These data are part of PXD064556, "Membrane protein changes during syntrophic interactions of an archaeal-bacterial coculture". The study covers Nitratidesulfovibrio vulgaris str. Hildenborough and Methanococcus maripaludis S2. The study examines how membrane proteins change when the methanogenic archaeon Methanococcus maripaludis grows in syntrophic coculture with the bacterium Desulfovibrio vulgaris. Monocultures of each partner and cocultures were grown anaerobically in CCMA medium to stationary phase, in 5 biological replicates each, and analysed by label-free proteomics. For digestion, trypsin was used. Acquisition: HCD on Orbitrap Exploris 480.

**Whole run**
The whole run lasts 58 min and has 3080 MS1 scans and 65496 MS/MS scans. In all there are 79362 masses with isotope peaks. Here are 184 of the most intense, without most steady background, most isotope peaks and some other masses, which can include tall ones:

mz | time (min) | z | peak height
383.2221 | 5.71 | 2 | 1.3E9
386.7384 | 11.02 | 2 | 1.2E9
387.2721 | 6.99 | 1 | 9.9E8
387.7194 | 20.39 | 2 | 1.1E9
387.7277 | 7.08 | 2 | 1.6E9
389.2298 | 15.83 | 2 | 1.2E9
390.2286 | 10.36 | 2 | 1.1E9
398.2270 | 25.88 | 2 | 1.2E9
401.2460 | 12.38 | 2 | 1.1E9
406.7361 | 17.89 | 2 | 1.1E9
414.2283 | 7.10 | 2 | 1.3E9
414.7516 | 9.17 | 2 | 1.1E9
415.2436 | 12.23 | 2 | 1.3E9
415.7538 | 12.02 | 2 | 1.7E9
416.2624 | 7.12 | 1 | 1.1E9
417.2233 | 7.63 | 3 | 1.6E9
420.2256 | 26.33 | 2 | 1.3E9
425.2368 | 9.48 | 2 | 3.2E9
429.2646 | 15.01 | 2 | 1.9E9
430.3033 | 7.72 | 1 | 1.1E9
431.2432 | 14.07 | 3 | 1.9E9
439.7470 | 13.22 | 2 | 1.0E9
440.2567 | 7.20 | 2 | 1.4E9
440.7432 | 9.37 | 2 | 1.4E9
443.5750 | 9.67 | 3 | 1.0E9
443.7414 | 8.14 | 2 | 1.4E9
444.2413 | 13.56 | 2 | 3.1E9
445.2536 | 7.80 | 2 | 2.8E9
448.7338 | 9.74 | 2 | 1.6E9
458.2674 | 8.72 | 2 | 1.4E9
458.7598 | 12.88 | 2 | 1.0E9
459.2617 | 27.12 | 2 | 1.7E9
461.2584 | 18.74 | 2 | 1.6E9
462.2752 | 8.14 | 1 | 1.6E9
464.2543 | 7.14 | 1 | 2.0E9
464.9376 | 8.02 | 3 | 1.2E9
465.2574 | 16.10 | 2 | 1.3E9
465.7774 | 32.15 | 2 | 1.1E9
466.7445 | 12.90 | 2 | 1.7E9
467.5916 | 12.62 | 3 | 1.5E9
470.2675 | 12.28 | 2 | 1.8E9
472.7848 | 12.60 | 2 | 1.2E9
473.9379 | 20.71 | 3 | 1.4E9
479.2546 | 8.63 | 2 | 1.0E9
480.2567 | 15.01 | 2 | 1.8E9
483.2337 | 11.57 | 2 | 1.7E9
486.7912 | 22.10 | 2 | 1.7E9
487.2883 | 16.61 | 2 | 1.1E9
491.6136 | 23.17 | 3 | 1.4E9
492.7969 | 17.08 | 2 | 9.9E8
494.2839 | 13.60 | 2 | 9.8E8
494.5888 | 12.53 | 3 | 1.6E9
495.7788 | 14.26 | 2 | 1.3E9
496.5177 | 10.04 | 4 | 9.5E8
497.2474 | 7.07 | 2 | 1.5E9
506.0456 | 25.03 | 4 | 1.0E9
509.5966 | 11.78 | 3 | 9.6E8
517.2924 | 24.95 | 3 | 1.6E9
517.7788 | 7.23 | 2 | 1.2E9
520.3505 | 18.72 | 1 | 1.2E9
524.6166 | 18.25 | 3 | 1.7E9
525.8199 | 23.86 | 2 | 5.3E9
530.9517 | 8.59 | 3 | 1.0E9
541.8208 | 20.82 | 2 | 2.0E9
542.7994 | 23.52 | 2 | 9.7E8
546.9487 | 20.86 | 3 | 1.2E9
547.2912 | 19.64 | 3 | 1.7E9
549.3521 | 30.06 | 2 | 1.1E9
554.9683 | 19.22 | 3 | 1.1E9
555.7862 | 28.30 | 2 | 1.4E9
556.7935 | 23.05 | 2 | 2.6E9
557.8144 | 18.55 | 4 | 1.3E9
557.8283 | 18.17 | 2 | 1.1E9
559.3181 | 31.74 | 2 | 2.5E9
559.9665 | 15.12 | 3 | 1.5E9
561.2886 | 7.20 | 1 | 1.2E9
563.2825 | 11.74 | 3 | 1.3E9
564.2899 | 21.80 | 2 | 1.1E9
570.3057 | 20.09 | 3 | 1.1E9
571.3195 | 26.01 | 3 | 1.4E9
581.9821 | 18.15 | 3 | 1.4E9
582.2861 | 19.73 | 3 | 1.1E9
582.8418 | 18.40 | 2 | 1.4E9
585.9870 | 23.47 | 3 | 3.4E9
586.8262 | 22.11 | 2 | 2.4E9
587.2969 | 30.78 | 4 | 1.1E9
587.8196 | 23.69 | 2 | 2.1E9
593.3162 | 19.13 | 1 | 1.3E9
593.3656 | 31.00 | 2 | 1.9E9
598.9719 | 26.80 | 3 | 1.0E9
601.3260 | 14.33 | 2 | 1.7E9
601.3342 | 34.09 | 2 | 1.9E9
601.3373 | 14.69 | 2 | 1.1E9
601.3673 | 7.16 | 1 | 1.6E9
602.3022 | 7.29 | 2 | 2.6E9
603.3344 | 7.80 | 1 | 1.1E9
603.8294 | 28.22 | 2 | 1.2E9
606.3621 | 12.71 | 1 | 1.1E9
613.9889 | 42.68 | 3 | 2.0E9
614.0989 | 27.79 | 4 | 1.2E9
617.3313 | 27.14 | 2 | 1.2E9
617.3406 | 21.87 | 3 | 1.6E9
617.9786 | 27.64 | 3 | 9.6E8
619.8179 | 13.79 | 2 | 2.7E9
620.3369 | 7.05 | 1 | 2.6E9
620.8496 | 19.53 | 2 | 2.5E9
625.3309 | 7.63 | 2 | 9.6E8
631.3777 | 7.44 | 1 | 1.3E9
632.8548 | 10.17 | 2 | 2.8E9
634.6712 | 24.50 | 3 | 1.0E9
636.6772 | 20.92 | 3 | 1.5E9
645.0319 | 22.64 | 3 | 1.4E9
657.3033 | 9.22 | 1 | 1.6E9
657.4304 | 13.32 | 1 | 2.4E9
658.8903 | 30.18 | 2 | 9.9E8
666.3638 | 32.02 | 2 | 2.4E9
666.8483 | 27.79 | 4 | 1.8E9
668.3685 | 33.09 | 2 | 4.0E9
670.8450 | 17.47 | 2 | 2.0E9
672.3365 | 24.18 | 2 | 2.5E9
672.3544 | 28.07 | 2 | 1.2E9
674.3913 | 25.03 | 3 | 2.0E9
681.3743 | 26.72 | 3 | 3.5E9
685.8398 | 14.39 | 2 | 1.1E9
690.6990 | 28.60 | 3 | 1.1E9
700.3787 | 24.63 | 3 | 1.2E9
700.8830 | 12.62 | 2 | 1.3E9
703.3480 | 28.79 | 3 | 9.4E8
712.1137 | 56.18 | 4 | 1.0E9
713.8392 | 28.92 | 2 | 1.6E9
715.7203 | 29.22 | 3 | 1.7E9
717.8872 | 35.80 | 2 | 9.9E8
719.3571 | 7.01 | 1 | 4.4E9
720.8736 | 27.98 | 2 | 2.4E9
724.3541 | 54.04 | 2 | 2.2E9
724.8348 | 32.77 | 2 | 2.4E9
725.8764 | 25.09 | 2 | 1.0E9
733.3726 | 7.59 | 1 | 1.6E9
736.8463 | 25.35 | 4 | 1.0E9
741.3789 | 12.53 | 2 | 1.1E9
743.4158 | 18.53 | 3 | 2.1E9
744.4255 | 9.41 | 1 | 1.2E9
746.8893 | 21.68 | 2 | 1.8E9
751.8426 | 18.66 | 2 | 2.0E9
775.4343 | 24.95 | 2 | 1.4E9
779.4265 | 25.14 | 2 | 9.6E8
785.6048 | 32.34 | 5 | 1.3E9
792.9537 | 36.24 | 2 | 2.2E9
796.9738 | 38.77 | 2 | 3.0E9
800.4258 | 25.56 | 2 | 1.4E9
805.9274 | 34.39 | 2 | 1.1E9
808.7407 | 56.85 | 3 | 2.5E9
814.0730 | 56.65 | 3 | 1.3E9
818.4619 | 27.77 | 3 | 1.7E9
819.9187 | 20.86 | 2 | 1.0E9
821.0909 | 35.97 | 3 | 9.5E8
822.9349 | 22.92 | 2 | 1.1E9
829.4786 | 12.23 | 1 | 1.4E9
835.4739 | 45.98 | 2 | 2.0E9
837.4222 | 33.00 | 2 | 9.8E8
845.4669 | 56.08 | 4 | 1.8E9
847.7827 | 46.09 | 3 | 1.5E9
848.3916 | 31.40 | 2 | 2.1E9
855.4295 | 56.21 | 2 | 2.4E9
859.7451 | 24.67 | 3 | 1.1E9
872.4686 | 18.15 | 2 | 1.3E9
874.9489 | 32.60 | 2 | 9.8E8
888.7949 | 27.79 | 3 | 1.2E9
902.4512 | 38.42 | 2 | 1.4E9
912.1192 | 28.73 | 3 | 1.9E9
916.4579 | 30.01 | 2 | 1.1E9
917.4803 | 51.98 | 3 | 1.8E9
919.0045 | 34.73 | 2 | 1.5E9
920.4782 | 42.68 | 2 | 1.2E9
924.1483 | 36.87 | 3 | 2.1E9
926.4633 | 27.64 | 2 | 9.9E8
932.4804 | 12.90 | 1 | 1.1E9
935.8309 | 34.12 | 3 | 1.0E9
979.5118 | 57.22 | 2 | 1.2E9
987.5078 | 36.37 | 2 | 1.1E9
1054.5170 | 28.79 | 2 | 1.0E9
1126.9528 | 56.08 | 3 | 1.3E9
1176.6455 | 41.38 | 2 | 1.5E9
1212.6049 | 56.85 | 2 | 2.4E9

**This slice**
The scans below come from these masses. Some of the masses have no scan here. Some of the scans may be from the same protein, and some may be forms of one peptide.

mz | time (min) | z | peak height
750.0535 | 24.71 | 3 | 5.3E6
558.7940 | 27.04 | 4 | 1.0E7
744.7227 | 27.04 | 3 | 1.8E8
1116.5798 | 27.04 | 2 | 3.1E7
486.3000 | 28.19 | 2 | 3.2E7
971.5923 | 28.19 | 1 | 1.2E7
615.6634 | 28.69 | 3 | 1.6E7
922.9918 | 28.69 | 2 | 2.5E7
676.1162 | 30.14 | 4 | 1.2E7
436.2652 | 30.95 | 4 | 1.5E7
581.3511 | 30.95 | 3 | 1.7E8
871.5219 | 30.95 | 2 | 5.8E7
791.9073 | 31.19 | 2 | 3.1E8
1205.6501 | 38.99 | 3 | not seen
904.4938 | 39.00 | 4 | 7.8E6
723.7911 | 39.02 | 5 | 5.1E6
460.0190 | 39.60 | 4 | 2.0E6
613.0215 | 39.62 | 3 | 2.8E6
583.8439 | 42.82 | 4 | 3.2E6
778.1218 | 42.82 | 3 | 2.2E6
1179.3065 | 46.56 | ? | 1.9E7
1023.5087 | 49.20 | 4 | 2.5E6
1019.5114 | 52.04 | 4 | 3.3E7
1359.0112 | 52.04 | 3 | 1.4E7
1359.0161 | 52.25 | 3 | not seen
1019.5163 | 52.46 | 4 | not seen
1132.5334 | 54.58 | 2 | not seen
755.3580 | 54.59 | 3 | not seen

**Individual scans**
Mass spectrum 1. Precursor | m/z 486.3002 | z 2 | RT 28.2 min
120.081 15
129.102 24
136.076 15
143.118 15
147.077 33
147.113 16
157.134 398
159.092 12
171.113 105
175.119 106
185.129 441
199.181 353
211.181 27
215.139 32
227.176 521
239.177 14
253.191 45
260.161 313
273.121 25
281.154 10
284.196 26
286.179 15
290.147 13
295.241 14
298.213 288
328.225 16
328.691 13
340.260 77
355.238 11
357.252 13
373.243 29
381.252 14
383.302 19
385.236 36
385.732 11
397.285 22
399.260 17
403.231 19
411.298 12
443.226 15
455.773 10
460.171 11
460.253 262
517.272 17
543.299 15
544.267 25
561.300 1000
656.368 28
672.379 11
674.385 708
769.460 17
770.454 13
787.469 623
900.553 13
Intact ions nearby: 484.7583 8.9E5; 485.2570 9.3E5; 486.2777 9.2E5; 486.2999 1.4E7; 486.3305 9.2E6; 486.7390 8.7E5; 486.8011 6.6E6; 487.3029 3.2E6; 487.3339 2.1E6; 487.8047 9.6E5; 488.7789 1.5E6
Peptide: ALLITGIDR
Est. probability: 99%
Fragment matches:
int. GI-CO 143.118
a2 157.134
int. GI 171.113
y1 175.119
b2 185.129
int. LL-CO 199.181
int. IT 215.139
int. LL 227.176
y2-NH3 273.121
y5(2+) 281.154
y2 290.147
b3 298.213
int. LIT 328.225
y6-H2O(2+) 328.691
int. LLI 340.260
a4 383.302
y7-H2O(2+) 385.236
y3 403.231
b4 411.298
y4-NH3 443.226
y4 460.253
y5 561.300
y6-H2O 656.368
y6 674.385
y7-H2O 769.460
y7 787.469
y8 900.553

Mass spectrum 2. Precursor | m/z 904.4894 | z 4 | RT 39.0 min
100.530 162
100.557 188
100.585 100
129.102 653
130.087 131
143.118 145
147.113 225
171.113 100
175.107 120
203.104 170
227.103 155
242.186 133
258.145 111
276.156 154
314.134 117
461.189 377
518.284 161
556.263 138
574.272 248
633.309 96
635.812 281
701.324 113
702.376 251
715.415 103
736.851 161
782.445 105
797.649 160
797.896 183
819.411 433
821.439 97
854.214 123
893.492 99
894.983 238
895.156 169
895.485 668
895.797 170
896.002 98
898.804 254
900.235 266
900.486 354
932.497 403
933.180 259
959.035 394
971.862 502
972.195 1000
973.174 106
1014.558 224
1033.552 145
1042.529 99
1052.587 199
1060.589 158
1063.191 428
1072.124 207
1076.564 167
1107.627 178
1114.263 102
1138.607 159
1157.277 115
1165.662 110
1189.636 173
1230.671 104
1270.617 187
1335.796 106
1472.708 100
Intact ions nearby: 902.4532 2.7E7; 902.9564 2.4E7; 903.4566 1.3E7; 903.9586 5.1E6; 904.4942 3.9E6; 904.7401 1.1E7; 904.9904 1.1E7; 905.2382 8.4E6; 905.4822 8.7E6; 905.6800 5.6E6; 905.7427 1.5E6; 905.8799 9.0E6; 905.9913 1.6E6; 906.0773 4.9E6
Peptide: TTEELKPENIDMAIIKDSGKLVEKISVDEIEK
Est. probability: 99%
Fragment matches:
y1-H2O 129.102
y1-NH3 130.087
y1 147.113
a2 175.107
b2 203.104
int. PE 227.103
int. LK 242.186
y2-H2O 258.145
y2 276.156
b3-H2O 314.134
b4 461.189
y4 518.284
b5-H2O 556.263
b5 574.272
y5 633.309
b11(2+) 635.812
b12(2+) 701.324
b6 702.376
b13(2+) 736.851
y21(3+) 782.445
y7 819.411
y16(2+) 894.983
b24(3+) 895.156
parent-NH3(4+) 900.235
parent-NH3(4+) 13C 900.486
y8 932.497
y17(2+) 959.035
y26(3+) 971.862
y26(3+) 13C 972.195
y27(3+) 1014.558
y9 1060.589
y19(2+) 1072.124
y20(2+) 1107.627
y10 1189.636
y22(2+) 1230.671
b11 1270.617
b13 1472.708

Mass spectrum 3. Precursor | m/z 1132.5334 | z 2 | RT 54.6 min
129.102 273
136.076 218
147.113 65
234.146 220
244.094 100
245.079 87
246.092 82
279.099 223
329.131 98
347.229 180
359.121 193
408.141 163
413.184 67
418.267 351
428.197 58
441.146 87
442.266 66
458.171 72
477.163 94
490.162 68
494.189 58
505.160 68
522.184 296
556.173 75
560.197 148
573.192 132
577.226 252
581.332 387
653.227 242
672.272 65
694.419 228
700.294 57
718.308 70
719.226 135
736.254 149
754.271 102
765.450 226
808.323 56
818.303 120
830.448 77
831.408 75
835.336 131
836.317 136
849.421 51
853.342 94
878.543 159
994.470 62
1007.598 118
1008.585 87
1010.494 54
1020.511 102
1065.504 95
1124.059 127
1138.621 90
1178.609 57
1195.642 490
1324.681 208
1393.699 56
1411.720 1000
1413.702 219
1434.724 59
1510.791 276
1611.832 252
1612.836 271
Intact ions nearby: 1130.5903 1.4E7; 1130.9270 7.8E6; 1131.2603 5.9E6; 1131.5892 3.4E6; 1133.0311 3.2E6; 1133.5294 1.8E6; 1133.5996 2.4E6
Peptide: YDENMTVSEGMELALYALSK
Est. probability: 99%
Fragment matches:
y1-H2O 129.102
immonium Y 136.076
y1 147.113
y2 234.146
int. EN 244.094
int. DE 245.079
int. NM 246.092
b2 279.099
y3 347.229
int. DEN 359.121
b3 408.141
y4 418.267
int. DENM 490.162
a4 494.189
b4-NH3 505.160
b4 522.184
y5 581.332
b5 653.227
y6 694.419
b6-H2O 736.254
b6 754.271
y7 765.450
b7-H2O 835.336
b7-NH3 836.317
b7 853.342
y8 878.543
y10 1138.621
y11-NH3 1178.609
y11 1195.642
y12 1324.681
y13-H2O 1393.699
y13 1411.720
y14 1510.791
y15 1611.832
y15 13C 1612.836

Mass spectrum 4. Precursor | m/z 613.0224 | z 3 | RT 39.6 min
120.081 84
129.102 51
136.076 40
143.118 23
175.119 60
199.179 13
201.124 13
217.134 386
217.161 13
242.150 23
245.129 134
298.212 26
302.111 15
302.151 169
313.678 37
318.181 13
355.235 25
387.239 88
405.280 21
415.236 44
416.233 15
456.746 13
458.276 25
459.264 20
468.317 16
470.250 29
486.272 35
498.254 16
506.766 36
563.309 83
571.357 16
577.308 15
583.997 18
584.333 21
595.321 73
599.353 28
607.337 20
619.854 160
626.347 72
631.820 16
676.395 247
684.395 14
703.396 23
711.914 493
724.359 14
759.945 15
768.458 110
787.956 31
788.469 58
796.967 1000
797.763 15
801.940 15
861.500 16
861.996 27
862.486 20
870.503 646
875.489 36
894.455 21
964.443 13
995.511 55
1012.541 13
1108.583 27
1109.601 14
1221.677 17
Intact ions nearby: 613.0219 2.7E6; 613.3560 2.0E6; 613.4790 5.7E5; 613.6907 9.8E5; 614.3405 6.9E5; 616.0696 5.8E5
Peptide: PFGLALLITGIDRHSAR
Est. probability: 99%
Fragment matches:
immonium F 120.081
y1 175.119
a2 217.134
int. GLA 242.150
b2 245.129
int. LAL 298.212
b3 302.151
y5(2+) 313.678
int. FGL 318.181
int. GLAL 355.235
a4 387.239
b4 415.236
a5 458.276
y4 470.250
b5 486.272
y9-NH3(2+) 498.254
y9(2+) 506.766
y10(2+) 563.309
a6 571.357
b6 599.353
parent-NH3(3+) 607.337
y11(2+) 619.854
y5 626.347
y12(2+) 676.395
y13-NH3(2+) 703.396
y13(2+) 711.914
y6-NH3 724.359
y14-NH3(2+) 759.945
y14(2+) 768.458
y15-H2O(2+) 787.956
y15(2+) 796.967
y16-H2O(2+) 861.500
y16-NH3(2+) 861.996
y16(2+) 870.503
y8-NH3 894.455
y9-NH3 995.511
y9 1012.541
y10-NH3 1108.583
y11-NH3 1221.677

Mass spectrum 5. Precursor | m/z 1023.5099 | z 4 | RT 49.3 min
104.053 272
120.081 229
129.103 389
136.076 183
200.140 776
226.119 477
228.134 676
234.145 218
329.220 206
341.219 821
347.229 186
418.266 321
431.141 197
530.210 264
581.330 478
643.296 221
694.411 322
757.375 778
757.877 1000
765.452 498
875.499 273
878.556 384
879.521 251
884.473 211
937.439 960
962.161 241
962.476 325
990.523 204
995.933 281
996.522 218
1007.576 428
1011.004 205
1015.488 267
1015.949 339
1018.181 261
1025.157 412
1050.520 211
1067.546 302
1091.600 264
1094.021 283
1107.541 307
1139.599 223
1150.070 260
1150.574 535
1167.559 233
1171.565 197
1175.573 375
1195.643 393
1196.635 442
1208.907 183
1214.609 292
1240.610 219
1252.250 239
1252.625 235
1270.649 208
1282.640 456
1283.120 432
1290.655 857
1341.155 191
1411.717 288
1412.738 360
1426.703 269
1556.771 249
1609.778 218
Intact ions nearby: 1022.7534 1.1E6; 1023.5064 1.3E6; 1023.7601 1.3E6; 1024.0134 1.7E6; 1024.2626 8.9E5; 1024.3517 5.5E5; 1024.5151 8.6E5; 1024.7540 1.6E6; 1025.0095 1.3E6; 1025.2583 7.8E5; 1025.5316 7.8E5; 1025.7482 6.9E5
Against scan 3, this peptide measures about 1826.96 Da heavier. The peaks in common include scan 3's y2, y3, y4, y5, y6, y7, y11 and y13.
Peptide: ATAIGSGRPIAM(+15.99)EVLESKYDENMTVSEGMELALYALSK
Est. probability: 75%
Lower-ranked matches: ATAIGSGRPIAMEVLESKYDENM(+15.99)TVSEGMELALYALSK - 15%
The peaks do not settle the modification site.
Fragment matches under the best match:
immonium M 104.053
y1-H2O 129.103
immonium Y 136.076
b3-H2O 226.119
y2 234.145
y3-H2O 329.220
y3 347.229
y4 418.266
y5 581.330
y6 694.411
y7 765.452
y9 1007.576
y11 1195.643
y13 1411.717

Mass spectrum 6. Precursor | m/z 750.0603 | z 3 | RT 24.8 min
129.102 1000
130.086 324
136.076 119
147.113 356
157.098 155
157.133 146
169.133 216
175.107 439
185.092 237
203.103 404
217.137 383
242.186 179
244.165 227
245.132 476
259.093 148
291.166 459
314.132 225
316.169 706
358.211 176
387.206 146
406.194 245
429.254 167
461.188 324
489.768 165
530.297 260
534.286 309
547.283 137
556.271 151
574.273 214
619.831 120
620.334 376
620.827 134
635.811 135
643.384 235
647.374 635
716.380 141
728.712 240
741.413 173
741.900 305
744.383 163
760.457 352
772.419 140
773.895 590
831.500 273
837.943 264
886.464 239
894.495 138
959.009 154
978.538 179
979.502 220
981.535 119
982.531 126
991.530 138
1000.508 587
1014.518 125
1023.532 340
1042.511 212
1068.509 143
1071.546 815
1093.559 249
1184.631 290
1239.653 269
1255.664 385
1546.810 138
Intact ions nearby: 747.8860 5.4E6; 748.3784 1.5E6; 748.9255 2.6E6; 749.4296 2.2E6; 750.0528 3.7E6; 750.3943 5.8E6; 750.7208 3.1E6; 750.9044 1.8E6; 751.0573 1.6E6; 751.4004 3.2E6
Relative to scan 2, the neutral mass is about 1366.77 Da lighter. Shared peaks include scan 2's b2, b4, b5, b11(2+) and y1. Shifted by that mass, divided by the ion's charge: that scan's y22(2+) to 547.283 (y10(2+) here).
Peptide: TTEELKPENIDM(+15.99)AIIKDSGK
Est. probability: 90%
Fragment matches:
y1-H2O 129.102
y1-NH3 130.086
y1 147.113
a2 175.107
b2-H2O 185.092
b2 203.103
int. LK 242.186
int. EE 259.093
y3 291.166
b3-H2O 314.132
y4 406.194
b4 461.188
y9(2+) 489.768
y5 534.286
y10(2+) 547.283
b5-H2O 556.271
b5 574.273
b11(2+) 635.811
y6 647.374
y14-CH4SO(2+) 741.900
parent-NH3(3+) 744.383
y7 760.457
y14(2+) 773.895
y8 831.500
y15(2+) 837.943
y16(2+) 894.495
y17(2+) 959.009
y9 978.538
b17(2+) 979.502
y18-CH4SO(2+) 991.530
y18-H2O(2+) 1014.518
y18(2+) 1023.532
b9 1042.511
y10 1093.559
Probable second peptide in the scan: LMALANNEITANPK [z=2] - y2 244.165, b2 245.132, b3 316.169, y3 358.211, b4 429.254, y5 530.297, y6 643.384, y7 772.419, y8 886.464, y9 1000.508, y10 1071.546, y11 1184.631, y12 1255.664

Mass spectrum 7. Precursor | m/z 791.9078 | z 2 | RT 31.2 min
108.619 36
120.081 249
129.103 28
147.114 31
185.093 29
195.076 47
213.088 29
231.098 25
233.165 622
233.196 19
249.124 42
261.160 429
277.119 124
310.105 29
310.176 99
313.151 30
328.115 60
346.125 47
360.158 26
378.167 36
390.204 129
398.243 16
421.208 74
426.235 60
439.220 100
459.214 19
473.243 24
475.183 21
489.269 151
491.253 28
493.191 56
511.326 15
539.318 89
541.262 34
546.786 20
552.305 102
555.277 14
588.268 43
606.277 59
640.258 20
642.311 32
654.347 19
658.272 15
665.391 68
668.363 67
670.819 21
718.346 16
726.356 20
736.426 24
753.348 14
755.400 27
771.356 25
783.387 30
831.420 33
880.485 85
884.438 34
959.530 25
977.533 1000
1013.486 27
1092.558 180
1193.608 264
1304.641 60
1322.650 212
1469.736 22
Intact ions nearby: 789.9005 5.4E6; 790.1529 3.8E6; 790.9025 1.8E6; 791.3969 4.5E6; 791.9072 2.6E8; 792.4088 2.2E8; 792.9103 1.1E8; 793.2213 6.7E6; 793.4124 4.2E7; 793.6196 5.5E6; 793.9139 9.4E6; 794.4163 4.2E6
Peptide: LFETDPSGALIEYK
Est. probability: 99%
Fragment matches:
immonium F 120.081
y1-H2O 129.103
y1 147.114
int. PS 185.093
int. DP 213.088
int. ET 231.098
a2 233.165
int. FE-CO 249.124
b2 261.160
int. FE 277.119
y2 310.176
int. PSGA 313.151
int. ETD-H2O 328.115
int. ETD 346.125
int. FET-H2O 360.158
int. FET 378.167
b3 390.204
y3-H2O 421.208
int. PSGAL 426.235
y3 439.220
b4-H2O 473.243
y9(2+) 489.269
b4 491.253
int. FETD 493.191
int. PSGALI 539.318
y10(2+) 546.786
y4 552.305
b5-H2O 588.268
b5 606.277
y5 665.391
y13-H2O(2+) 726.356
y6 736.426
parent-NH3(2+) 783.387
y8 880.485
y9-H2O 959.530
y9 977.533
b10-H2O 1013.486
y10 1092.558
y11 1193.608
y12-H2O 1304.641
y12 1322.650
y13 1469.736

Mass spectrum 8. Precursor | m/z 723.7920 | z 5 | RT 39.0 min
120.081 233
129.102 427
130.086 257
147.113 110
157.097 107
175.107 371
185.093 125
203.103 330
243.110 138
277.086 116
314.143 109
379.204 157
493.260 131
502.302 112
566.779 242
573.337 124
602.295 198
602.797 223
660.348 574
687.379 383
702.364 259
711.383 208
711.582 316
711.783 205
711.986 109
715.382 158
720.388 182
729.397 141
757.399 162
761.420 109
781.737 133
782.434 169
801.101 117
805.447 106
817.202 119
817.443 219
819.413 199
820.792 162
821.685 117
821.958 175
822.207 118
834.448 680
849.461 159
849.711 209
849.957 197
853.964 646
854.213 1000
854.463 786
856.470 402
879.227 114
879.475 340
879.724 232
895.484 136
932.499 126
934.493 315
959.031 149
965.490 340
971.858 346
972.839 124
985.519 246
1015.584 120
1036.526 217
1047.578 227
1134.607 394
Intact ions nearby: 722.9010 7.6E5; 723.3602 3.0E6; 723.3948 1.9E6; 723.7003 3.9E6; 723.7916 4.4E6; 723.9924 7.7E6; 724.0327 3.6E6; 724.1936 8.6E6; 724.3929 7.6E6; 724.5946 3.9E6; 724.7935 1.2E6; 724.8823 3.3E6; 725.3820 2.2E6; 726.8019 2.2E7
The same neutral mass as scan 2, in a different charge state and at about the same time. Recurring here: that scan's b2, b6, y1, y7, y8, y17(2+), y21(3+) and y26(3+).
Peptide: TTEELKPENIDMAIIKDSGKLVEKISVDEIEK
Est. probability: 90%
Fragment matches:
y1-H2O 129.102
y1-NH3 130.086
y1 147.113
a2 175.107
b2-H2O 185.093
b2 203.103
b6 702.364
parent-NH3(5+) 720.388
y21(3+) 782.434
y7 819.413
y22(3+) 820.792
y8 932.499
y17(2+) 959.031
y26(3+) 971.858
y18(2+) 1015.584
Probable second peptide in the scan: RQFLDPVEM(+15.99)AMFNADVIR [z=3] - y4 502.302, y5 573.337, b5 660.348, y6 687.379, b6 757.399, y7 834.448, b7 856.470, y8 965.490, b8 985.519, y9 1036.526

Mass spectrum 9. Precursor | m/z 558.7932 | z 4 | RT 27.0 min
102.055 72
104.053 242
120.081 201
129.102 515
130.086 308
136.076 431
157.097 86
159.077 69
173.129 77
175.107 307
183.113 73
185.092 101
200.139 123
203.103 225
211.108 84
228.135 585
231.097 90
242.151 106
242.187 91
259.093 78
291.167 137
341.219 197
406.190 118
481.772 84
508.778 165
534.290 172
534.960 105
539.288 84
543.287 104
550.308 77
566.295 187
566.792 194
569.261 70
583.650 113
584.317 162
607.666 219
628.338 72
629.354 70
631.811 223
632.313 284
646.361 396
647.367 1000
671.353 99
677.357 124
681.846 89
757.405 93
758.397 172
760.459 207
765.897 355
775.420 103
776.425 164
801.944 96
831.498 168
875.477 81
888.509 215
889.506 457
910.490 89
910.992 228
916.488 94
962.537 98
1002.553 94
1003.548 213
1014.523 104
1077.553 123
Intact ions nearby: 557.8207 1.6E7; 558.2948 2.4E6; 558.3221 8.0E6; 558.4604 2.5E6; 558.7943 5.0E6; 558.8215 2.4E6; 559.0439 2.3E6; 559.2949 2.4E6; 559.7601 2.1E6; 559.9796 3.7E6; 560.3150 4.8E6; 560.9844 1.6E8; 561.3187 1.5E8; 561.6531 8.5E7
Relative to scan 6, the neutral mass is about 16.02 Da lighter. The peaks in common include that scan's b2, y3, y4, y5, y7 and y8. Moved by the same mass, divided by the ion's charge: scan 6's y9 to 962.537, y9(2+) to 481.772, y10 to 1077.553, y10(2+) to 539.288, y14(2+) to 765.897.
Peptide: TTEELKPENIDMAIIKDSGK
Est. probability: 99%
Fragment matches:
immonium E 102.055
immonium M 104.053
y1-H2O 129.102
y1-NH3 130.086
a2 175.107
b2-H2O 185.092
b2 203.103
y3 291.167
y4 406.190
y9(2+) 481.772
y5 534.290
y10(2+) 539.288
int. PENID 569.261
y18(3+) 677.357
y7 760.459
y14(2+) 765.897
y8 831.498
y9 962.537
y10 1077.553

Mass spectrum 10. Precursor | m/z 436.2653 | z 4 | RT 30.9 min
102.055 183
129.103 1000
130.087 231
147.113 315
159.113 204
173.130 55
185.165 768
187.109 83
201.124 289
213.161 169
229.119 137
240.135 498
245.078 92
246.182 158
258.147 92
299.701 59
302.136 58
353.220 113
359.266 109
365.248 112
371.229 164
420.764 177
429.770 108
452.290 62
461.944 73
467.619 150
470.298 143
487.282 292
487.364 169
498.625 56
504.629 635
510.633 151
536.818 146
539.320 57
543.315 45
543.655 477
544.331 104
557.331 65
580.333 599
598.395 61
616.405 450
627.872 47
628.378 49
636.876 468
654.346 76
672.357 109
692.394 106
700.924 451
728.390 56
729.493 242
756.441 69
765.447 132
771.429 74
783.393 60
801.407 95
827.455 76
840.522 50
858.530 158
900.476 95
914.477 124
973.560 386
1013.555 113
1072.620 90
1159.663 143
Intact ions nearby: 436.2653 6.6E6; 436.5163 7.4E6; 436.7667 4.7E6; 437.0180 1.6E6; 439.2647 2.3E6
Peptide: LVEKISVDEIEKIVK
Est. probability: 99%
Fragment matches:
immonium E 102.055
y1-H2O 129.103
y1-NH3 130.087
y1 147.113
int. SV-CO 159.113
int. IS-CO 173.130
a2 185.165
int. SV 187.109
int. IS 201.124
b2 213.161
int. VE 229.119
int. EK-H2O 240.135
int. DE 245.078
y2 246.182
int. EK 258.147
y5-H2O(2+) 299.701
int. SVD 302.136
int. EKI-H2O 353.220
y3 359.266
y6(2+) 365.248
int. EKI 371.229
y7-H2O(2+) 420.764
y7(2+) 429.770
b4-H2O 452.290
y12(3+) 467.619
b4 470.298
y8(2+) 487.282
y4 487.364
y13(3+) 510.633
y9(2+) 536.818
y14(3+) 543.655
y10(2+) 580.333
y5-H2O 598.395
y5 616.405
y11-H2O(2+) 627.872
y11-H2O(2+) 13C 628.378
y11(2+) 636.876
b12(2+) 692.394
y12(2+) 700.924
y6 729.493
y13-H2O(2+) 756.441
y13(2+) 765.447
y7-H2O 840.522
y7 858.530
y8 973.560
b9 1013.555
y9 1072.620
y10 1159.663

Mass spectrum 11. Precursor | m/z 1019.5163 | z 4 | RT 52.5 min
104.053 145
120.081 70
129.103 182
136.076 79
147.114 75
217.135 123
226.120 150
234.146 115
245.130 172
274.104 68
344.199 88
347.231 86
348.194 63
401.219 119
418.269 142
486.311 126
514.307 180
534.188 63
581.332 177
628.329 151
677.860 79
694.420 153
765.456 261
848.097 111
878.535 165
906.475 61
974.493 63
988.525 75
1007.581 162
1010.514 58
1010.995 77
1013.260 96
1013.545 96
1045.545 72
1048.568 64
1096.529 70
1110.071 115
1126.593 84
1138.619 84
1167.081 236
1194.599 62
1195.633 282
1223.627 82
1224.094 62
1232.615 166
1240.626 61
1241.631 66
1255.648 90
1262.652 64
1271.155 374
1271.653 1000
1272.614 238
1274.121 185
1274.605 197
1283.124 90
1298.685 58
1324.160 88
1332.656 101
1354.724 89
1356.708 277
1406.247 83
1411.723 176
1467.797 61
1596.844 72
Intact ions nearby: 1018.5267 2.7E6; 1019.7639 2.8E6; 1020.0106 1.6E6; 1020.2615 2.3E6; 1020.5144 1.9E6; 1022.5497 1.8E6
Relative to scan 3, this peptide measures about 1810.98 Da heavier. Shared peaks include scan 3's y4, y5, y6, y7, y8, y10, y11 and y13.
Peptide: ATAIGSGRPIAMEVLESKYDENMTVSEGMELALYALSK
Est. probability: 99%
Fragment matches:
immonium M 104.053
y1-H2O 129.103
immonium Y 136.076
y1 147.114
b3-H2O 226.120
y2 234.146
int. SEG 274.104
y3 347.231
int. ALY 348.194
y4 418.269
y5 581.332
b13(2+) 628.329
b14(2+) 677.860
y6 694.420
y7 765.456
y8 878.535
b18(2+) 906.475
y9 1007.581
b20(2+) 1045.545
b21(2+) 1110.071
b12 1126.593
y10 1138.619
b22(2+) 1167.081
y11 1195.633
b23-NH3(2+) 1224.094
b23(2+) 1232.615
b13 1255.648
b24-H2O(2+) 1274.121
b24-NH3(2+) 1274.605
b24(2+) 1283.124
b25-NH3(2+) 1324.160
b25(2+) 1332.656
b14 1354.724
y13 1411.723
b15 1467.797
b16 1596.844

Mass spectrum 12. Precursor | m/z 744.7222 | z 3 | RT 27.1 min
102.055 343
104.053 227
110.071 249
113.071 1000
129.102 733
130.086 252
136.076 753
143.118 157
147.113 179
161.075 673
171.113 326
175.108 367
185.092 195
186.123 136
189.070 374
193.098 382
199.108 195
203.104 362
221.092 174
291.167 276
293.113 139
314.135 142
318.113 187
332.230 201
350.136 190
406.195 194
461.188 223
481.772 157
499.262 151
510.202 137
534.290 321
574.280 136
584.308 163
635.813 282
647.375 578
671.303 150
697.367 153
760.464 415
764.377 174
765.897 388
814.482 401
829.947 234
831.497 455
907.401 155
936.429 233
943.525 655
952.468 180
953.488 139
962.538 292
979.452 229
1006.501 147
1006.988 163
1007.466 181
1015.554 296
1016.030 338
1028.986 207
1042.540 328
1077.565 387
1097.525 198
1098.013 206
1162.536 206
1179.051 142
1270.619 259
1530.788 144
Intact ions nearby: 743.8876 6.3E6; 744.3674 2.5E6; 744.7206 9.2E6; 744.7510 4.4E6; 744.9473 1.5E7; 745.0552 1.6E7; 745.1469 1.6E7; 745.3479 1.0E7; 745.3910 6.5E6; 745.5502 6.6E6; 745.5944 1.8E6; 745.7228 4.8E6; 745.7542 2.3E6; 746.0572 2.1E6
Same neutral mass as scan 9, at another charge and at about the same time. Shared peaks include scan 9's y4, y5, y7, y8, y9, y9(2+), y10 and y14(2+).
Peptide: TTEELKPENIDMAIIKDSGK
Est. probability: 99%
Fragment matches:
immonium E 102.055
immonium M 104.053
y1-H2O 129.102
y1-NH3 130.086
y1 147.113
a2 175.108
b2-H2O 185.092
y2-H2O 186.123
b2 203.104
y3 291.167
b3-H2O 314.135
int. DMA 318.113
y4 406.195
b4 461.188
y9(2+) 481.772
y5 534.290
b11(2+) 635.813
y6 647.375
y7 760.464
y14(2+) 765.897
y15(2+) 829.947
y8 831.497
y9 962.538
b18-NH3(2+) 1006.501
y10 1077.565
b11 1270.619
y14 1530.788

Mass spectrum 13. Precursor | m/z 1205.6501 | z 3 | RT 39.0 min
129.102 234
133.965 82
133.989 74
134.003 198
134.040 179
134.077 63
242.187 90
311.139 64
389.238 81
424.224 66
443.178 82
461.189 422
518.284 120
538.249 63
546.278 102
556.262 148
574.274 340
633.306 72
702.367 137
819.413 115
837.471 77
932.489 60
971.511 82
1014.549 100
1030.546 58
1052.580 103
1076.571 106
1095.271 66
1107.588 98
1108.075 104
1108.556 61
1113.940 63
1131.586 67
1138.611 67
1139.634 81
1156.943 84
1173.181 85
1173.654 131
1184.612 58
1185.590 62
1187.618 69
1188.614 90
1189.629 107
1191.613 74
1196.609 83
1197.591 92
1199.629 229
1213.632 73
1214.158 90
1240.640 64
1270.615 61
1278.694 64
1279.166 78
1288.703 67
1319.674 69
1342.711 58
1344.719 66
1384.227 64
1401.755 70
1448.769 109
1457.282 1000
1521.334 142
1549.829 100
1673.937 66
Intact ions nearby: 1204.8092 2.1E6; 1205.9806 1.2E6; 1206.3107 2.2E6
Same neutral mass as scan 2, at another charge and at about the same time. Recurring here: scan 2's b5, b6, b11, y4, y5, y7, y8 and y10.
Peptide: TTEELKPENIDMAIIKDSGKLVEKISVDEIEK
Est. probability: 90%
Fragment matches:
y1-H2O 129.102
int. LK 242.187
y3 389.238
b4-H2O 443.178
b4 461.189
y4 518.284
a5 546.278
b5-H2O 556.262
b5 574.274
y5 633.306
b6 702.367
y7 819.413
y15(2+) 837.471
y8 932.489
b17(2+) 971.511
y29(3+) 1095.271
b20(2+) 1107.588
y10 1189.629
parent-H2O(3+) 1199.629
b22(2+) 1213.632
b11 1270.615
y23-NH3(2+) 1278.694
y11 1288.703
y26-NH3(2+) 1448.769
y26(2+) 1457.282
y27(2+) 1521.334
y15 1673.937

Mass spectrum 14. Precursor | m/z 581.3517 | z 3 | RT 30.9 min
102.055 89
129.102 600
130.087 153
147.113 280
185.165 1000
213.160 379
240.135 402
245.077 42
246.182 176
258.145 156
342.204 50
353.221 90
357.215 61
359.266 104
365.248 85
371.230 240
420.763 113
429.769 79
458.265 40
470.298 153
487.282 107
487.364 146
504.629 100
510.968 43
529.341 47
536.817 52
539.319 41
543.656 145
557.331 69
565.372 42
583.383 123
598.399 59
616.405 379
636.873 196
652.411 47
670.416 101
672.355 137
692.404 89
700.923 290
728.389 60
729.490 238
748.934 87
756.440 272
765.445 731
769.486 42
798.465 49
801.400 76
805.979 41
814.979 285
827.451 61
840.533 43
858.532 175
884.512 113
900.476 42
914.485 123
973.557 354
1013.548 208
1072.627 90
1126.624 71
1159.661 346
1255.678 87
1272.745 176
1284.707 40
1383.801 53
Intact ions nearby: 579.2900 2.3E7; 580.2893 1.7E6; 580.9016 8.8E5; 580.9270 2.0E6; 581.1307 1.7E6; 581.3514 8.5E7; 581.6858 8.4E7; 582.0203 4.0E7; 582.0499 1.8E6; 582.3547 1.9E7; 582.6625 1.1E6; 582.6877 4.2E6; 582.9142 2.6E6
The same neutral mass as scan 10, at another charge and at about the same time. Shared peaks include that scan's y8(2+), y9, y9(2+), y10, y11(2+), y12(2+), y13(2+) and y14(3+).
Peptide: LVEKISVDEIEKIVK
Est. probability: 99%
Fragment matches:
immonium E 102.055
y1-H2O 129.102
y1-NH3 130.087
y1 147.113
a2 185.165
b2 213.160
int. EK-H2O 240.135
int. DE 245.077
y2 246.182
int. EK 258.145
b3 342.204
int. EKI-H2O 353.221
int. VEK 357.215
y3 359.266
y6(2+) 365.248
int. EKI 371.230
y7-H2O(2+) 420.763
y7(2+) 429.769
int. EKIS 458.265
b4 470.298
y8(2+) 487.282
y4 487.364
y9(2+) 536.817
y14(3+) 543.656
b5-H2O 565.372
b5 583.383
y5-H2O 598.399
y5 616.405
y11(2+) 636.873
b6-H2O 652.411
b6 670.416
y12(2+) 700.923
y6 729.490
b13(2+) 748.934
y13-H2O(2+) 756.440
y13(2+) 765.445
b7 769.486
b14(2+) 798.465
y14-H2O(2+) 805.979
y14(2+) 814.979
y7 858.532
b8 884.512
y8 973.557
b9 1013.548
y9 1072.627
y10 1159.661
b11 1255.678
y11 1272.745
y12-NH3 1383.801

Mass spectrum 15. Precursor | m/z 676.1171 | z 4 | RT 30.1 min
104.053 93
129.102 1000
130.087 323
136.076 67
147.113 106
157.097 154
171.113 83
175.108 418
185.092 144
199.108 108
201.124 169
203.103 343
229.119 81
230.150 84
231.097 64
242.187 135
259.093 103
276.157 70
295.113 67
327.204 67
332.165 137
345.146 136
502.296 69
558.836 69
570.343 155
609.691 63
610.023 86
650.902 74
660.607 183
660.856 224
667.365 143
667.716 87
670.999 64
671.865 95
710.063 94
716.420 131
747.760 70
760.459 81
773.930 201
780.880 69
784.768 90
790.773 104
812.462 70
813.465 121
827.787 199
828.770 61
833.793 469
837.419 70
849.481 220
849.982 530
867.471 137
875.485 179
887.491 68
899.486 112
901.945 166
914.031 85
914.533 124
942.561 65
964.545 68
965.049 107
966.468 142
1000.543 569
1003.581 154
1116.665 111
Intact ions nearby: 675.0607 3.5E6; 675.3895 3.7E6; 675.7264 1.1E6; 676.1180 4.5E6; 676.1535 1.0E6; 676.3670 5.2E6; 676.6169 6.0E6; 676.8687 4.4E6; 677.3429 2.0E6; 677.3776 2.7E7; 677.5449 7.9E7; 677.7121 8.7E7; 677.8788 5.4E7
Relative to scan 12, this peptide measures about 469.29 Da heavier. Shared peaks include scan 12's b2 and y1. Shifted by that mass, divided by the ion's charge: scan 12's y3 to 760.459 (y7 here), y4 to 875.485 (y8 here), y5 to 1003.581 (y9 here), y6 to 1116.665 (y10 here), y9(2+) to 716.420 (y13(2+) here).
Peptide: TTEELKPENIDMAIIKDSGKLVEK
Est. probability: 99%
Fragment matches:
immonium M 104.053
y1-H2O 129.102
y1-NH3 130.087
y1 147.113
a2 175.108
b2-H2O 185.092
int. ID-CO 201.124
b2 203.103
int. ID 229.119
int. TE 231.097
int. LK 242.187
int. EE 259.093
y2 276.157
y9(2+) 502.296
y10(2+) 558.836
y12(2+) 650.902
y18(3+) 667.365
parent-NH3(4+) 671.865
y19(3+) 710.063
y13(2+) 716.420
y20(3+) 747.760
y7 760.459
y14(2+) 773.930
y21(3+) 790.773
y22(3+) 833.793
y23(3+) 867.471
y8 875.485
y16(2+) 887.491
y18(2+) 1000.543
y9 1003.581
y10 1116.665

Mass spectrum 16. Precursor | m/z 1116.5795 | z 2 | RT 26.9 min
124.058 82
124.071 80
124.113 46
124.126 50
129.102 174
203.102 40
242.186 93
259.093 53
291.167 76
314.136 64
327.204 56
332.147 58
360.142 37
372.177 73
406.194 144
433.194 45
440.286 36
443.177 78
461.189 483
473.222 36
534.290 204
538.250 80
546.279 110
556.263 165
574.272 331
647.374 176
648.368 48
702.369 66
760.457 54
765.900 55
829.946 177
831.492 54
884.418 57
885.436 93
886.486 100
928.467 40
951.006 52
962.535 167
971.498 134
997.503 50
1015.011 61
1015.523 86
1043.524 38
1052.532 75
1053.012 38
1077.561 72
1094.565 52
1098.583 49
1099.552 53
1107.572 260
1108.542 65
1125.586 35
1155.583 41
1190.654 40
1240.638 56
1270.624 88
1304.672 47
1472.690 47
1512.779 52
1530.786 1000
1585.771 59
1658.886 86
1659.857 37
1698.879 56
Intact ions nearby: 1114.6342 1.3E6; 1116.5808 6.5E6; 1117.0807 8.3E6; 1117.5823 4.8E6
The same neutral mass as scan 12, at another charge and at about the same time. Recurring here: that scan's y6, y7, y8, y9, y10, y14, y14(2+) and y15(2+).
Peptide: TTEELKPENIDMAIIKDSGK
Est. probability: 99%
Fragment matches:
y1-H2O 129.102
b2 203.102
int. LK 242.186
int. EE 259.093
y3 291.167
b3-H2O 314.136
b3 332.147
int. TEE 360.142
int. EEL 372.177
y4 406.194
a4 433.194
b4-H2O 443.177
b4 461.189
int. TEEL 473.222
y5 534.290
a5 546.279
b5-H2O 556.263
b5 574.272
y6 647.374
b6 702.369
y7 760.457
y14(2+) 765.900
y15(2+) 829.946
y8 831.492
y16(2+) 886.486
b8 928.467
y17(2+) 951.006
y9 962.535
b17(2+) 971.498
b18(2+) 1015.011
y18(2+) 1015.523
b19(2+) 1043.524
y10 1077.561
parent-H2O(2+) 1107.572
b10 1155.583
y11 1190.654
b11 1270.624
y12 1304.672
b13 1472.690
y14-H2O 1512.779
y14 1530.786
b14 1585.771
y15 1658.886
b15 1698.879

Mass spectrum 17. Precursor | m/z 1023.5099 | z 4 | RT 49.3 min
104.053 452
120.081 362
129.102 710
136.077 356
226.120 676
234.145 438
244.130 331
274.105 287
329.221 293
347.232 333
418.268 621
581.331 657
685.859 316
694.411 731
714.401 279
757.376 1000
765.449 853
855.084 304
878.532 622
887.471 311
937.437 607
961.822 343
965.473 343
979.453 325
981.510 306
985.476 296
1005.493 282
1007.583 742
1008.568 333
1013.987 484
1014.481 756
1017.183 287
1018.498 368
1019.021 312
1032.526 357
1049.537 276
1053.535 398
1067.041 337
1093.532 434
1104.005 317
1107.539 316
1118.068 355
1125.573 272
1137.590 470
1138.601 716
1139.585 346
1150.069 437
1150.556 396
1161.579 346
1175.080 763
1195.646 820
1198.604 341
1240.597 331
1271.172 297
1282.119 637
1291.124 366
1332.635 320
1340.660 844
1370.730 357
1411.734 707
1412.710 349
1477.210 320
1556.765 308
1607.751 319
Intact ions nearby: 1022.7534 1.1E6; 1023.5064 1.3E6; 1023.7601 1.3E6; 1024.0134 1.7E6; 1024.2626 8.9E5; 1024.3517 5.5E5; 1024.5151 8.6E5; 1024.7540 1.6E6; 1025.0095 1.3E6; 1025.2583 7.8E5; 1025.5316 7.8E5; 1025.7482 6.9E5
Against scan 11, this peptide measures about 15.97 Da heavier. Shared peaks include that scan's y4, y5, y6, y7, y8, y9, y11 and y13. Shifted by that mass, divided by the ion's charge: that scan's b14(2+) to 685.859, b20(2+) to 1053.535, b21(2+) to 1118.068, b22(2+) to 1175.080, b23(2+) to 1240.597.
Peptide: ATAIGSGRPIAM(+15.99)EVLESKYDENMTVSEGMELALYALSK
Est. probability: 99%
Fragment matches:
immonium M 104.053
y1-H2O 129.102
immonium Y 136.077
b3-H2O 226.120
y2 234.145
b3 244.130
int. SEG 274.105
y3-H2O 329.221
y3 347.232
y4 418.268
y5 581.331
b14(2+) 685.859
y6 694.411
b8 714.401
y7 765.449
y8 878.532
y9 1007.583
parent-H2O(4+) 1019.021
b20(2+) 1053.535
b21(2+) 1118.068
b12-NH3 1125.573
b22(2+) 1175.080
y11 1195.646
b23(2+) 1240.597
b24-H2O(2+) 1282.119
b24(2+) 1291.124
b25(2+) 1340.660
b14 1370.730
y13 1411.734
b28(2+) 1477.210

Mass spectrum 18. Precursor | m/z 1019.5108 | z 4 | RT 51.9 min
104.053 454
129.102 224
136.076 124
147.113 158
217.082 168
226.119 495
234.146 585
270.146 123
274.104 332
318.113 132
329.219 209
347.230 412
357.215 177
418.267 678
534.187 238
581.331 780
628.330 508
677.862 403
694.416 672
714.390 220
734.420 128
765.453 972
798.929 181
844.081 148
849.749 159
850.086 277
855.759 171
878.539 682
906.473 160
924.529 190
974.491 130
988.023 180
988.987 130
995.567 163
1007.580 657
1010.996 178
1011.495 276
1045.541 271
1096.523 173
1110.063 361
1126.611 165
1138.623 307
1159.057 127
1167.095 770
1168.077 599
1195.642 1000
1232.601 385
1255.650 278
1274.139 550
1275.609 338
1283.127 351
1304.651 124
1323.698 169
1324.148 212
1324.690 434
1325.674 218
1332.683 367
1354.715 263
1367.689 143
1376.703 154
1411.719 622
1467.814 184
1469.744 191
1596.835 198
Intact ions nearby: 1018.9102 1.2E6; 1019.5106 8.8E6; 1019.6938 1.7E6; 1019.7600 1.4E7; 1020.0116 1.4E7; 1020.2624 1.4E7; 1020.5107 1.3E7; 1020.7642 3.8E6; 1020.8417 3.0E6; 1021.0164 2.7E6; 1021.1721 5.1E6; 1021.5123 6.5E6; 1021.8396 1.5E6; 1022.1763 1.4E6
The same precursor as scan 11. Recurring here: scan 11's y5, y6, y7, y8, y9, y10, y11 and y13.
Peptide: ATAIGSGRPIAMEVLESKYDENMTVSEGMELALYALSK
Est. probability: 99%
Fragment matches:
immonium M 104.053
y1-H2O 129.102
immonium Y 136.076
y1 147.113
int. ES 217.082
b3-H2O 226.119
y2 234.146
int. SEG 274.104
int. EGM 318.113
y3-H2O 329.219
y3 347.230
b4 357.215
y4 418.267
y5 581.331
b13(2+) 628.330
b14(2+) 677.862
y6 694.416
b8 714.390
y7 765.453
b16(2+) 798.929
b24(3+) 855.759
y8 878.539
b10 924.529
b19(2+) 988.023
b11 995.567
y9 1007.580
b20(2+) 1045.541
b21(2+) 1110.063
b12 1126.611
y10 1138.623
y11 1195.642
b23(2+) 1232.601
b13 1255.650
b24(2+) 1283.127
b25-NH3(2+) 1324.148
y12 1324.690
b14 1354.715
y13 1411.719
b15 1467.814
b16 1596.835

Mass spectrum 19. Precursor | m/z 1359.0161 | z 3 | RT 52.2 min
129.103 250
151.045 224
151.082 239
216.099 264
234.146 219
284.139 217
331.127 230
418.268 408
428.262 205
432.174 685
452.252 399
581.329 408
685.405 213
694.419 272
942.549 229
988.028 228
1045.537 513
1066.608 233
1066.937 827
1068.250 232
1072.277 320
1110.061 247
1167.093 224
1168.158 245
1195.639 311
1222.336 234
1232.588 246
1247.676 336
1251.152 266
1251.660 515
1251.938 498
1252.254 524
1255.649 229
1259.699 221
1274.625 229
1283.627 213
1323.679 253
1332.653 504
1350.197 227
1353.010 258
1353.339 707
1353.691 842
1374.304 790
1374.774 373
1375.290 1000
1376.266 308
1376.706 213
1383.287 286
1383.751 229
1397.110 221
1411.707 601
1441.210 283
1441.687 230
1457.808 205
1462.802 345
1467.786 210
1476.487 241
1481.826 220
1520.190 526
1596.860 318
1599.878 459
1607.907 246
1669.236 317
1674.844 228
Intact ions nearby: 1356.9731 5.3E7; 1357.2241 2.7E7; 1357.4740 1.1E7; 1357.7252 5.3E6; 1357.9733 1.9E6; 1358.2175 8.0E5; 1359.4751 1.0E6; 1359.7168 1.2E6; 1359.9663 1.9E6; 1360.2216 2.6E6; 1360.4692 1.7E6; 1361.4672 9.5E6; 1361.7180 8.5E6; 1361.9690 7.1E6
The same neutral mass as scan 11, in a different charge state and at about the same time. The peaks in common include scan 11's b23(2+), b25(2+), y2, y4, y5, y6, y11 and y13.
Peptide: ATAIGSGRPIAMEVLESKYDENMTVSEGMELALYALSK
Est. probability: 90%
Fragment matches:
y1-H2O 129.103
y2 234.146
y4 418.268
y5 581.329
y6 694.419
b19(2+) 988.028
b20(2+) 1045.537
b21(2+) 1110.061
b22(2+) 1167.093
y11 1195.639
b23(2+) 1232.588
b13 1255.649
b24-NH3(2+) 1274.625
b25(2+) 1332.653
parent-H2O(3+) 1353.010
parent-NH3(3+) 1353.339
y13 1411.707
b15 1467.786
b16 1596.860

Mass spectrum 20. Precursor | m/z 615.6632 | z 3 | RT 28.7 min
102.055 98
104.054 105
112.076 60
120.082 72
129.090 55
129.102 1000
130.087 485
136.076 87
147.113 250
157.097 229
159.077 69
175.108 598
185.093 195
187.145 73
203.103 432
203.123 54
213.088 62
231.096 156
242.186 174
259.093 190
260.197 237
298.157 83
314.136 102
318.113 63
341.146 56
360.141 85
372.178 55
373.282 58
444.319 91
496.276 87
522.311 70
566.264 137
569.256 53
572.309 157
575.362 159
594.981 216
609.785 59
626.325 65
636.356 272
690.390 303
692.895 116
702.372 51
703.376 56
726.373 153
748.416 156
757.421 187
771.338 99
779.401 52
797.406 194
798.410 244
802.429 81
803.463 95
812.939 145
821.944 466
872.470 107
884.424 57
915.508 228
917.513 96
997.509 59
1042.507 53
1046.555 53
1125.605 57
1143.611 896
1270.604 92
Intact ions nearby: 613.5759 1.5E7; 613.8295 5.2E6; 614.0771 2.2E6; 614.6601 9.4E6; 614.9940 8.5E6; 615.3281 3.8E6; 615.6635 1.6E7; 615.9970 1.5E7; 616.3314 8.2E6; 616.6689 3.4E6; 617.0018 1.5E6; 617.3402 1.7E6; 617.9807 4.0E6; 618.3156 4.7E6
Against scan 9, this peptide measures about 387.18 Da lighter. The peaks in common include that scan's b2. Moved by the same mass: scan 9's y5 to 147.113 (y1 here), y7 to 373.282 (y3 here), y8 to 444.319 (y4 here), y9 to 575.362 (y5 here), y10 to 690.390 (y6 here).
Peptide: TTEELKPENIDMAIIK
Est. probability: 99%
Fragment matches:
immonium E 102.055
immonium M 104.054
y1-H2O 129.102
y1-NH3 130.087
y1 147.113
a2 175.108
b2-H2O 185.093
y3(2+) 187.145
b2 203.103
int. TE-H2O 213.088
int. TE 231.096
y2-H2O 242.186
int. EE 259.093
y2 260.197
b3-H2O 314.136
int. DMA 318.113
int. PEN 341.146
int. TEE 360.141
int. EEL 372.178
y3 373.282
y4 444.319
int. PENID 569.256
y10(2+) 572.309
y5 575.362
y11(2+) 636.356
y6 690.390
y12(2+) 692.895
b6 702.372
y13-H2O(2+) 748.416
y13(2+) 757.421
y7 803.463
y14-H2O(2+) 812.939
y14(2+) 821.944
y15(2+) 872.470
y8 917.513
b9 1042.507
y9 1046.555
y10-H2O 1125.605
y10 1143.611

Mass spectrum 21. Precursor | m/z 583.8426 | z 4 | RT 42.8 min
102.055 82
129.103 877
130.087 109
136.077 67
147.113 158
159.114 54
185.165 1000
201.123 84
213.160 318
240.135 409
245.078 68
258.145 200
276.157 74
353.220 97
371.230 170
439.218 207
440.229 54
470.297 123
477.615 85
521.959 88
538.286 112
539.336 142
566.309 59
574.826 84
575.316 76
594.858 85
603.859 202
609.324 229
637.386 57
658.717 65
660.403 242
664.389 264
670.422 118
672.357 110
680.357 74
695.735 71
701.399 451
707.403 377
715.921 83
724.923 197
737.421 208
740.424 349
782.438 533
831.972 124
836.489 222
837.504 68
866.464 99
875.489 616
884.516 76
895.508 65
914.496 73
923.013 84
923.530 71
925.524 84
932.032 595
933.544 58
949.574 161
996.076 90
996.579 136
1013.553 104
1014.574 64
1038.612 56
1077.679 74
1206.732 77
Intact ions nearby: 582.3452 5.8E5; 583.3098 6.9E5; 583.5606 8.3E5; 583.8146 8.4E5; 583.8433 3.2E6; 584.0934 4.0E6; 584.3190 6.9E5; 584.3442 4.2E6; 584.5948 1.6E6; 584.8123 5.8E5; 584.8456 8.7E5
Against scan 14, this peptide measures about 590.31 Da heavier. Shared peaks include that scan's b2, b4, b6, b8, b9 and y1. Moved by the same mass, divided by the ion's charge: that scan's y2 to 836.489 (y7 here), y3 to 949.574 (y8 here), y4 to 1077.679 (y9 here), y6(2+) to 660.403 (y11(2+) here), y7(2+) to 724.923 (y12(2+) here).
Peptide: LVEKISVDEIEKIVKAVYEK
Est. probability: 99%
Fragment matches:
immonium E 102.055
y1-H2O 129.103
y1-NH3 130.087
immonium Y 136.077
y1 147.113
a2 185.165
int. IS 201.123
b2 213.160
int. DE 245.078
y2-H2O 258.145
y2 276.157
int. EKI-H2O 353.220
int. EKI 371.230
y3 439.218
b4 470.297
y13(3+) 521.959
y4 538.286
y9(2+) 539.336
y10-H2O(2+) 594.858
y10(2+) 603.859
y5 609.324
y11(2+) 660.403
y17(3+) 664.389
b6 670.422
y18(3+) 707.403
y12-H2O(2+) 715.921
y12(2+) 724.923
y6 737.421
y19(3+) 740.424
y13(2+) 782.438
y14(2+) 831.972
y7 836.489
y15(2+) 875.489
b8 884.516
y16-H2O(2+) 923.013
y16(2+) 932.032
y8 949.574
y17(2+) 996.076
y17(2+) 13C 996.579
b9 1013.553
y9 1077.679

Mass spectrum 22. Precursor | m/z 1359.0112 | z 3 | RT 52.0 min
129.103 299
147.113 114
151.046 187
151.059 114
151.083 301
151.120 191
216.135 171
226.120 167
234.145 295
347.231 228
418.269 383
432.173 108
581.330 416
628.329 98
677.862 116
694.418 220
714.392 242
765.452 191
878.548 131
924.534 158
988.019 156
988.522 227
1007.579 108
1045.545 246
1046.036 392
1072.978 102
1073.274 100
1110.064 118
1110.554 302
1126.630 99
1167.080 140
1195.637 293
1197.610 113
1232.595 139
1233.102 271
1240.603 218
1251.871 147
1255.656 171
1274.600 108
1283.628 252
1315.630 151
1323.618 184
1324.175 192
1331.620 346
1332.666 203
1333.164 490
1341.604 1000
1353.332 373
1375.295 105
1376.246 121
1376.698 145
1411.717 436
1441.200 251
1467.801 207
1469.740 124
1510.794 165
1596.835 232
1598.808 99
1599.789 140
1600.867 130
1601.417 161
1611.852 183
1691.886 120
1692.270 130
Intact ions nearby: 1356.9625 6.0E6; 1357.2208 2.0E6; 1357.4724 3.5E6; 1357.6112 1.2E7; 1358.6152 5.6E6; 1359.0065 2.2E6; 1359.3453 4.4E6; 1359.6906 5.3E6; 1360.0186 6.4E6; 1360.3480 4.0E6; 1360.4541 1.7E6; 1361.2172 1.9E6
Same neutral mass as scan 18, at another charge and at about the same time. Shared peaks include that scan's y4, y5, y6, y7, y8, y9, y11 and y13.
Peptide: ATAIGSGRPIAMEVLESKYDENMTVSEGMELALYALSK
Est. probability: 99%
Fragment matches:
y1-H2O 129.103
y1 147.113
a3 216.135
b3-H2O 226.120
y2 234.145
y3 347.231
y4 418.269
y5 581.330
b13(2+) 628.329
b14(2+) 677.862
y6 694.418
b8 714.392
y7 765.452
y8 878.548
b10 924.534
b19(2+) 988.019
b19(2+) 13C 988.522
y9 1007.579
b20(2+) 1045.545
b21(2+) 1110.064
b22(2+) 1167.080
y11 1195.637
b23(2+) 1232.595
b23(2+) 13C 1233.102
b13 1255.656
b24-NH3(2+) 1274.600
b25(2+) 1332.666
b25(2+) 13C 1333.164
parent-NH3(3+) 1353.332
y13 1411.717
b15 1467.801
y14 1510.794
b16 1596.835
y15 1611.852

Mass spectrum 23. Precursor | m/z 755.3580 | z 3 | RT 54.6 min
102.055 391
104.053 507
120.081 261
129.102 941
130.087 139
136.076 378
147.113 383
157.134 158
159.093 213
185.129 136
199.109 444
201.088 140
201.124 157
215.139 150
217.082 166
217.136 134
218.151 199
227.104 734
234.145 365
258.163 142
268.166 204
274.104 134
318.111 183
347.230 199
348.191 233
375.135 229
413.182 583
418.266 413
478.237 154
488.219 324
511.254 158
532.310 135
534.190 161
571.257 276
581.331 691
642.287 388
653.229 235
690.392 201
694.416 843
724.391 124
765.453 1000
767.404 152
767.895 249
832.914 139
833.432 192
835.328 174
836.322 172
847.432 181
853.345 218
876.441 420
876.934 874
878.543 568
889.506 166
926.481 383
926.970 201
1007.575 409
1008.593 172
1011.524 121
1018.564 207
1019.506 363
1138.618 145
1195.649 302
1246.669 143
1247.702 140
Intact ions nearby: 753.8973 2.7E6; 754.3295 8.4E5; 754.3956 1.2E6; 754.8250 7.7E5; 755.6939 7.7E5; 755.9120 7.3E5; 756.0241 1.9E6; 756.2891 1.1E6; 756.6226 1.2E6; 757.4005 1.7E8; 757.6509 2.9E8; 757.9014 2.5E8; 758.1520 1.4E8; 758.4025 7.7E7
Same neutral mass as scan 3, in a different charge state and at about the same time. The peaks in common include that scan's y3, y4, y5, y6, y7, y8, y10 and y11.
Peptide: YDENMTVSEGMELALYALSK
Est. probability: 99%
Fragment matches:
immonium E 102.055
immonium M 104.053
y1-H2O 129.102
y1-NH3 130.087
immonium Y 136.076
y1 147.113
y4-NH3(2+) 201.124
y2 234.145
int. SEG 274.104
int. EGM 318.111
y3 347.230
int. ALY 348.191
int. ENM 375.135
y4 418.266
y5 581.331
b5 653.229
y6 694.416
y7 765.453
b7-H2O 835.328
b7-NH3 836.322
b7 853.345
y8 878.543
y9 1007.575
y10 1138.618
y11 1195.649

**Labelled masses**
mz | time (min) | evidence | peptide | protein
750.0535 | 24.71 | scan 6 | TTEELKPENIDM(+15.99)AIIKDSGK | psmA
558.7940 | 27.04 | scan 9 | TTEELKPENIDMAIIKDSGK | psmA
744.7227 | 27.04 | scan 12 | TTEELKPENIDMAIIKDSGK | psmA
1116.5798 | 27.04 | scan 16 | TTEELKPENIDMAIIKDSGK | psmA
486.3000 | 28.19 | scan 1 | ALLITGIDR | psmA
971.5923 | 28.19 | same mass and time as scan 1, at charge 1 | ALLITGIDR | psmA
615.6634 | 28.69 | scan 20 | TTEELKPENIDMAIIK | psmA
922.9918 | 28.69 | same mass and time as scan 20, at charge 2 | TTEELKPENIDMAIIK | psmA
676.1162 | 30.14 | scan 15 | TTEELKPENIDMAIIKDSGKLVEK | psmA
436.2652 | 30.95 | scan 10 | LVEKISVDEIEKIVK | psmA
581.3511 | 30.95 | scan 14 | LVEKISVDEIEKIVK | psmA
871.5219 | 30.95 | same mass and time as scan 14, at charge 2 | LVEKISVDEIEKIVK | psmA
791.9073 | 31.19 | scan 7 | LFETDPSGALIEYK | psmA
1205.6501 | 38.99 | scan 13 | TTEELKPENIDMAIIKDSGKLVEKISVDEIEK | psmA
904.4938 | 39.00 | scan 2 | TTEELKPENIDMAIIKDSGKLVEKISVDEIEK | psmA
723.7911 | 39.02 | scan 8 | TTEELKPENIDMAIIKDSGKLVEKISVDEIEK | psmA
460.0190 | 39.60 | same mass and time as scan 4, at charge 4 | PFGLALLITGIDRHSAR | psmA
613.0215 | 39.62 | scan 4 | PFGLALLITGIDRHSAR | psmA
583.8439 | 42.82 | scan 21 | LVEKISVDEIEKIVKAVYEK | psmA
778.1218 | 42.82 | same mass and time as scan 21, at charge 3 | LVEKISVDEIEKIVKAVYEK | psmA
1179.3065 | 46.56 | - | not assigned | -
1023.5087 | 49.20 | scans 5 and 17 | ATAIGSGRPIAM(+15.99)EVLESKYDENMTVSEGMELALYALSK | psmA
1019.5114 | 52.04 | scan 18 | ATAIGSGRPIAMEVLESKYDENMTVSEGMELALYALSK | psmA
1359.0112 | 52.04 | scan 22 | ATAIGSGRPIAMEVLESKYDENMTVSEGMELALYALSK | psmA
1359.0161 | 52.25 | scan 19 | ATAIGSGRPIAMEVLESKYDENMTVSEGMELALYALSK | psmA
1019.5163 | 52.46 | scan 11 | ATAIGSGRPIAMEVLESKYDENMTVSEGMELALYALSK | psmA
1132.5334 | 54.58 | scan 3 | YDENMTVSEGMELALYALSK | psmA
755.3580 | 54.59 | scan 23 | YDENMTVSEGMELALYALSK | psmA

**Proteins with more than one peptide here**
- Scans 1, 2, 3, 4, 5, 6, 7, 8, 9, 10, 11, 12, 13, 14, 15, 16, 17, 18, 19, 20, 21, 22 and 23: 11 peptides of Proteasome subunit alpha (psmA, Q6M0L9). These scans cover residues 133-241 of its 259 residues.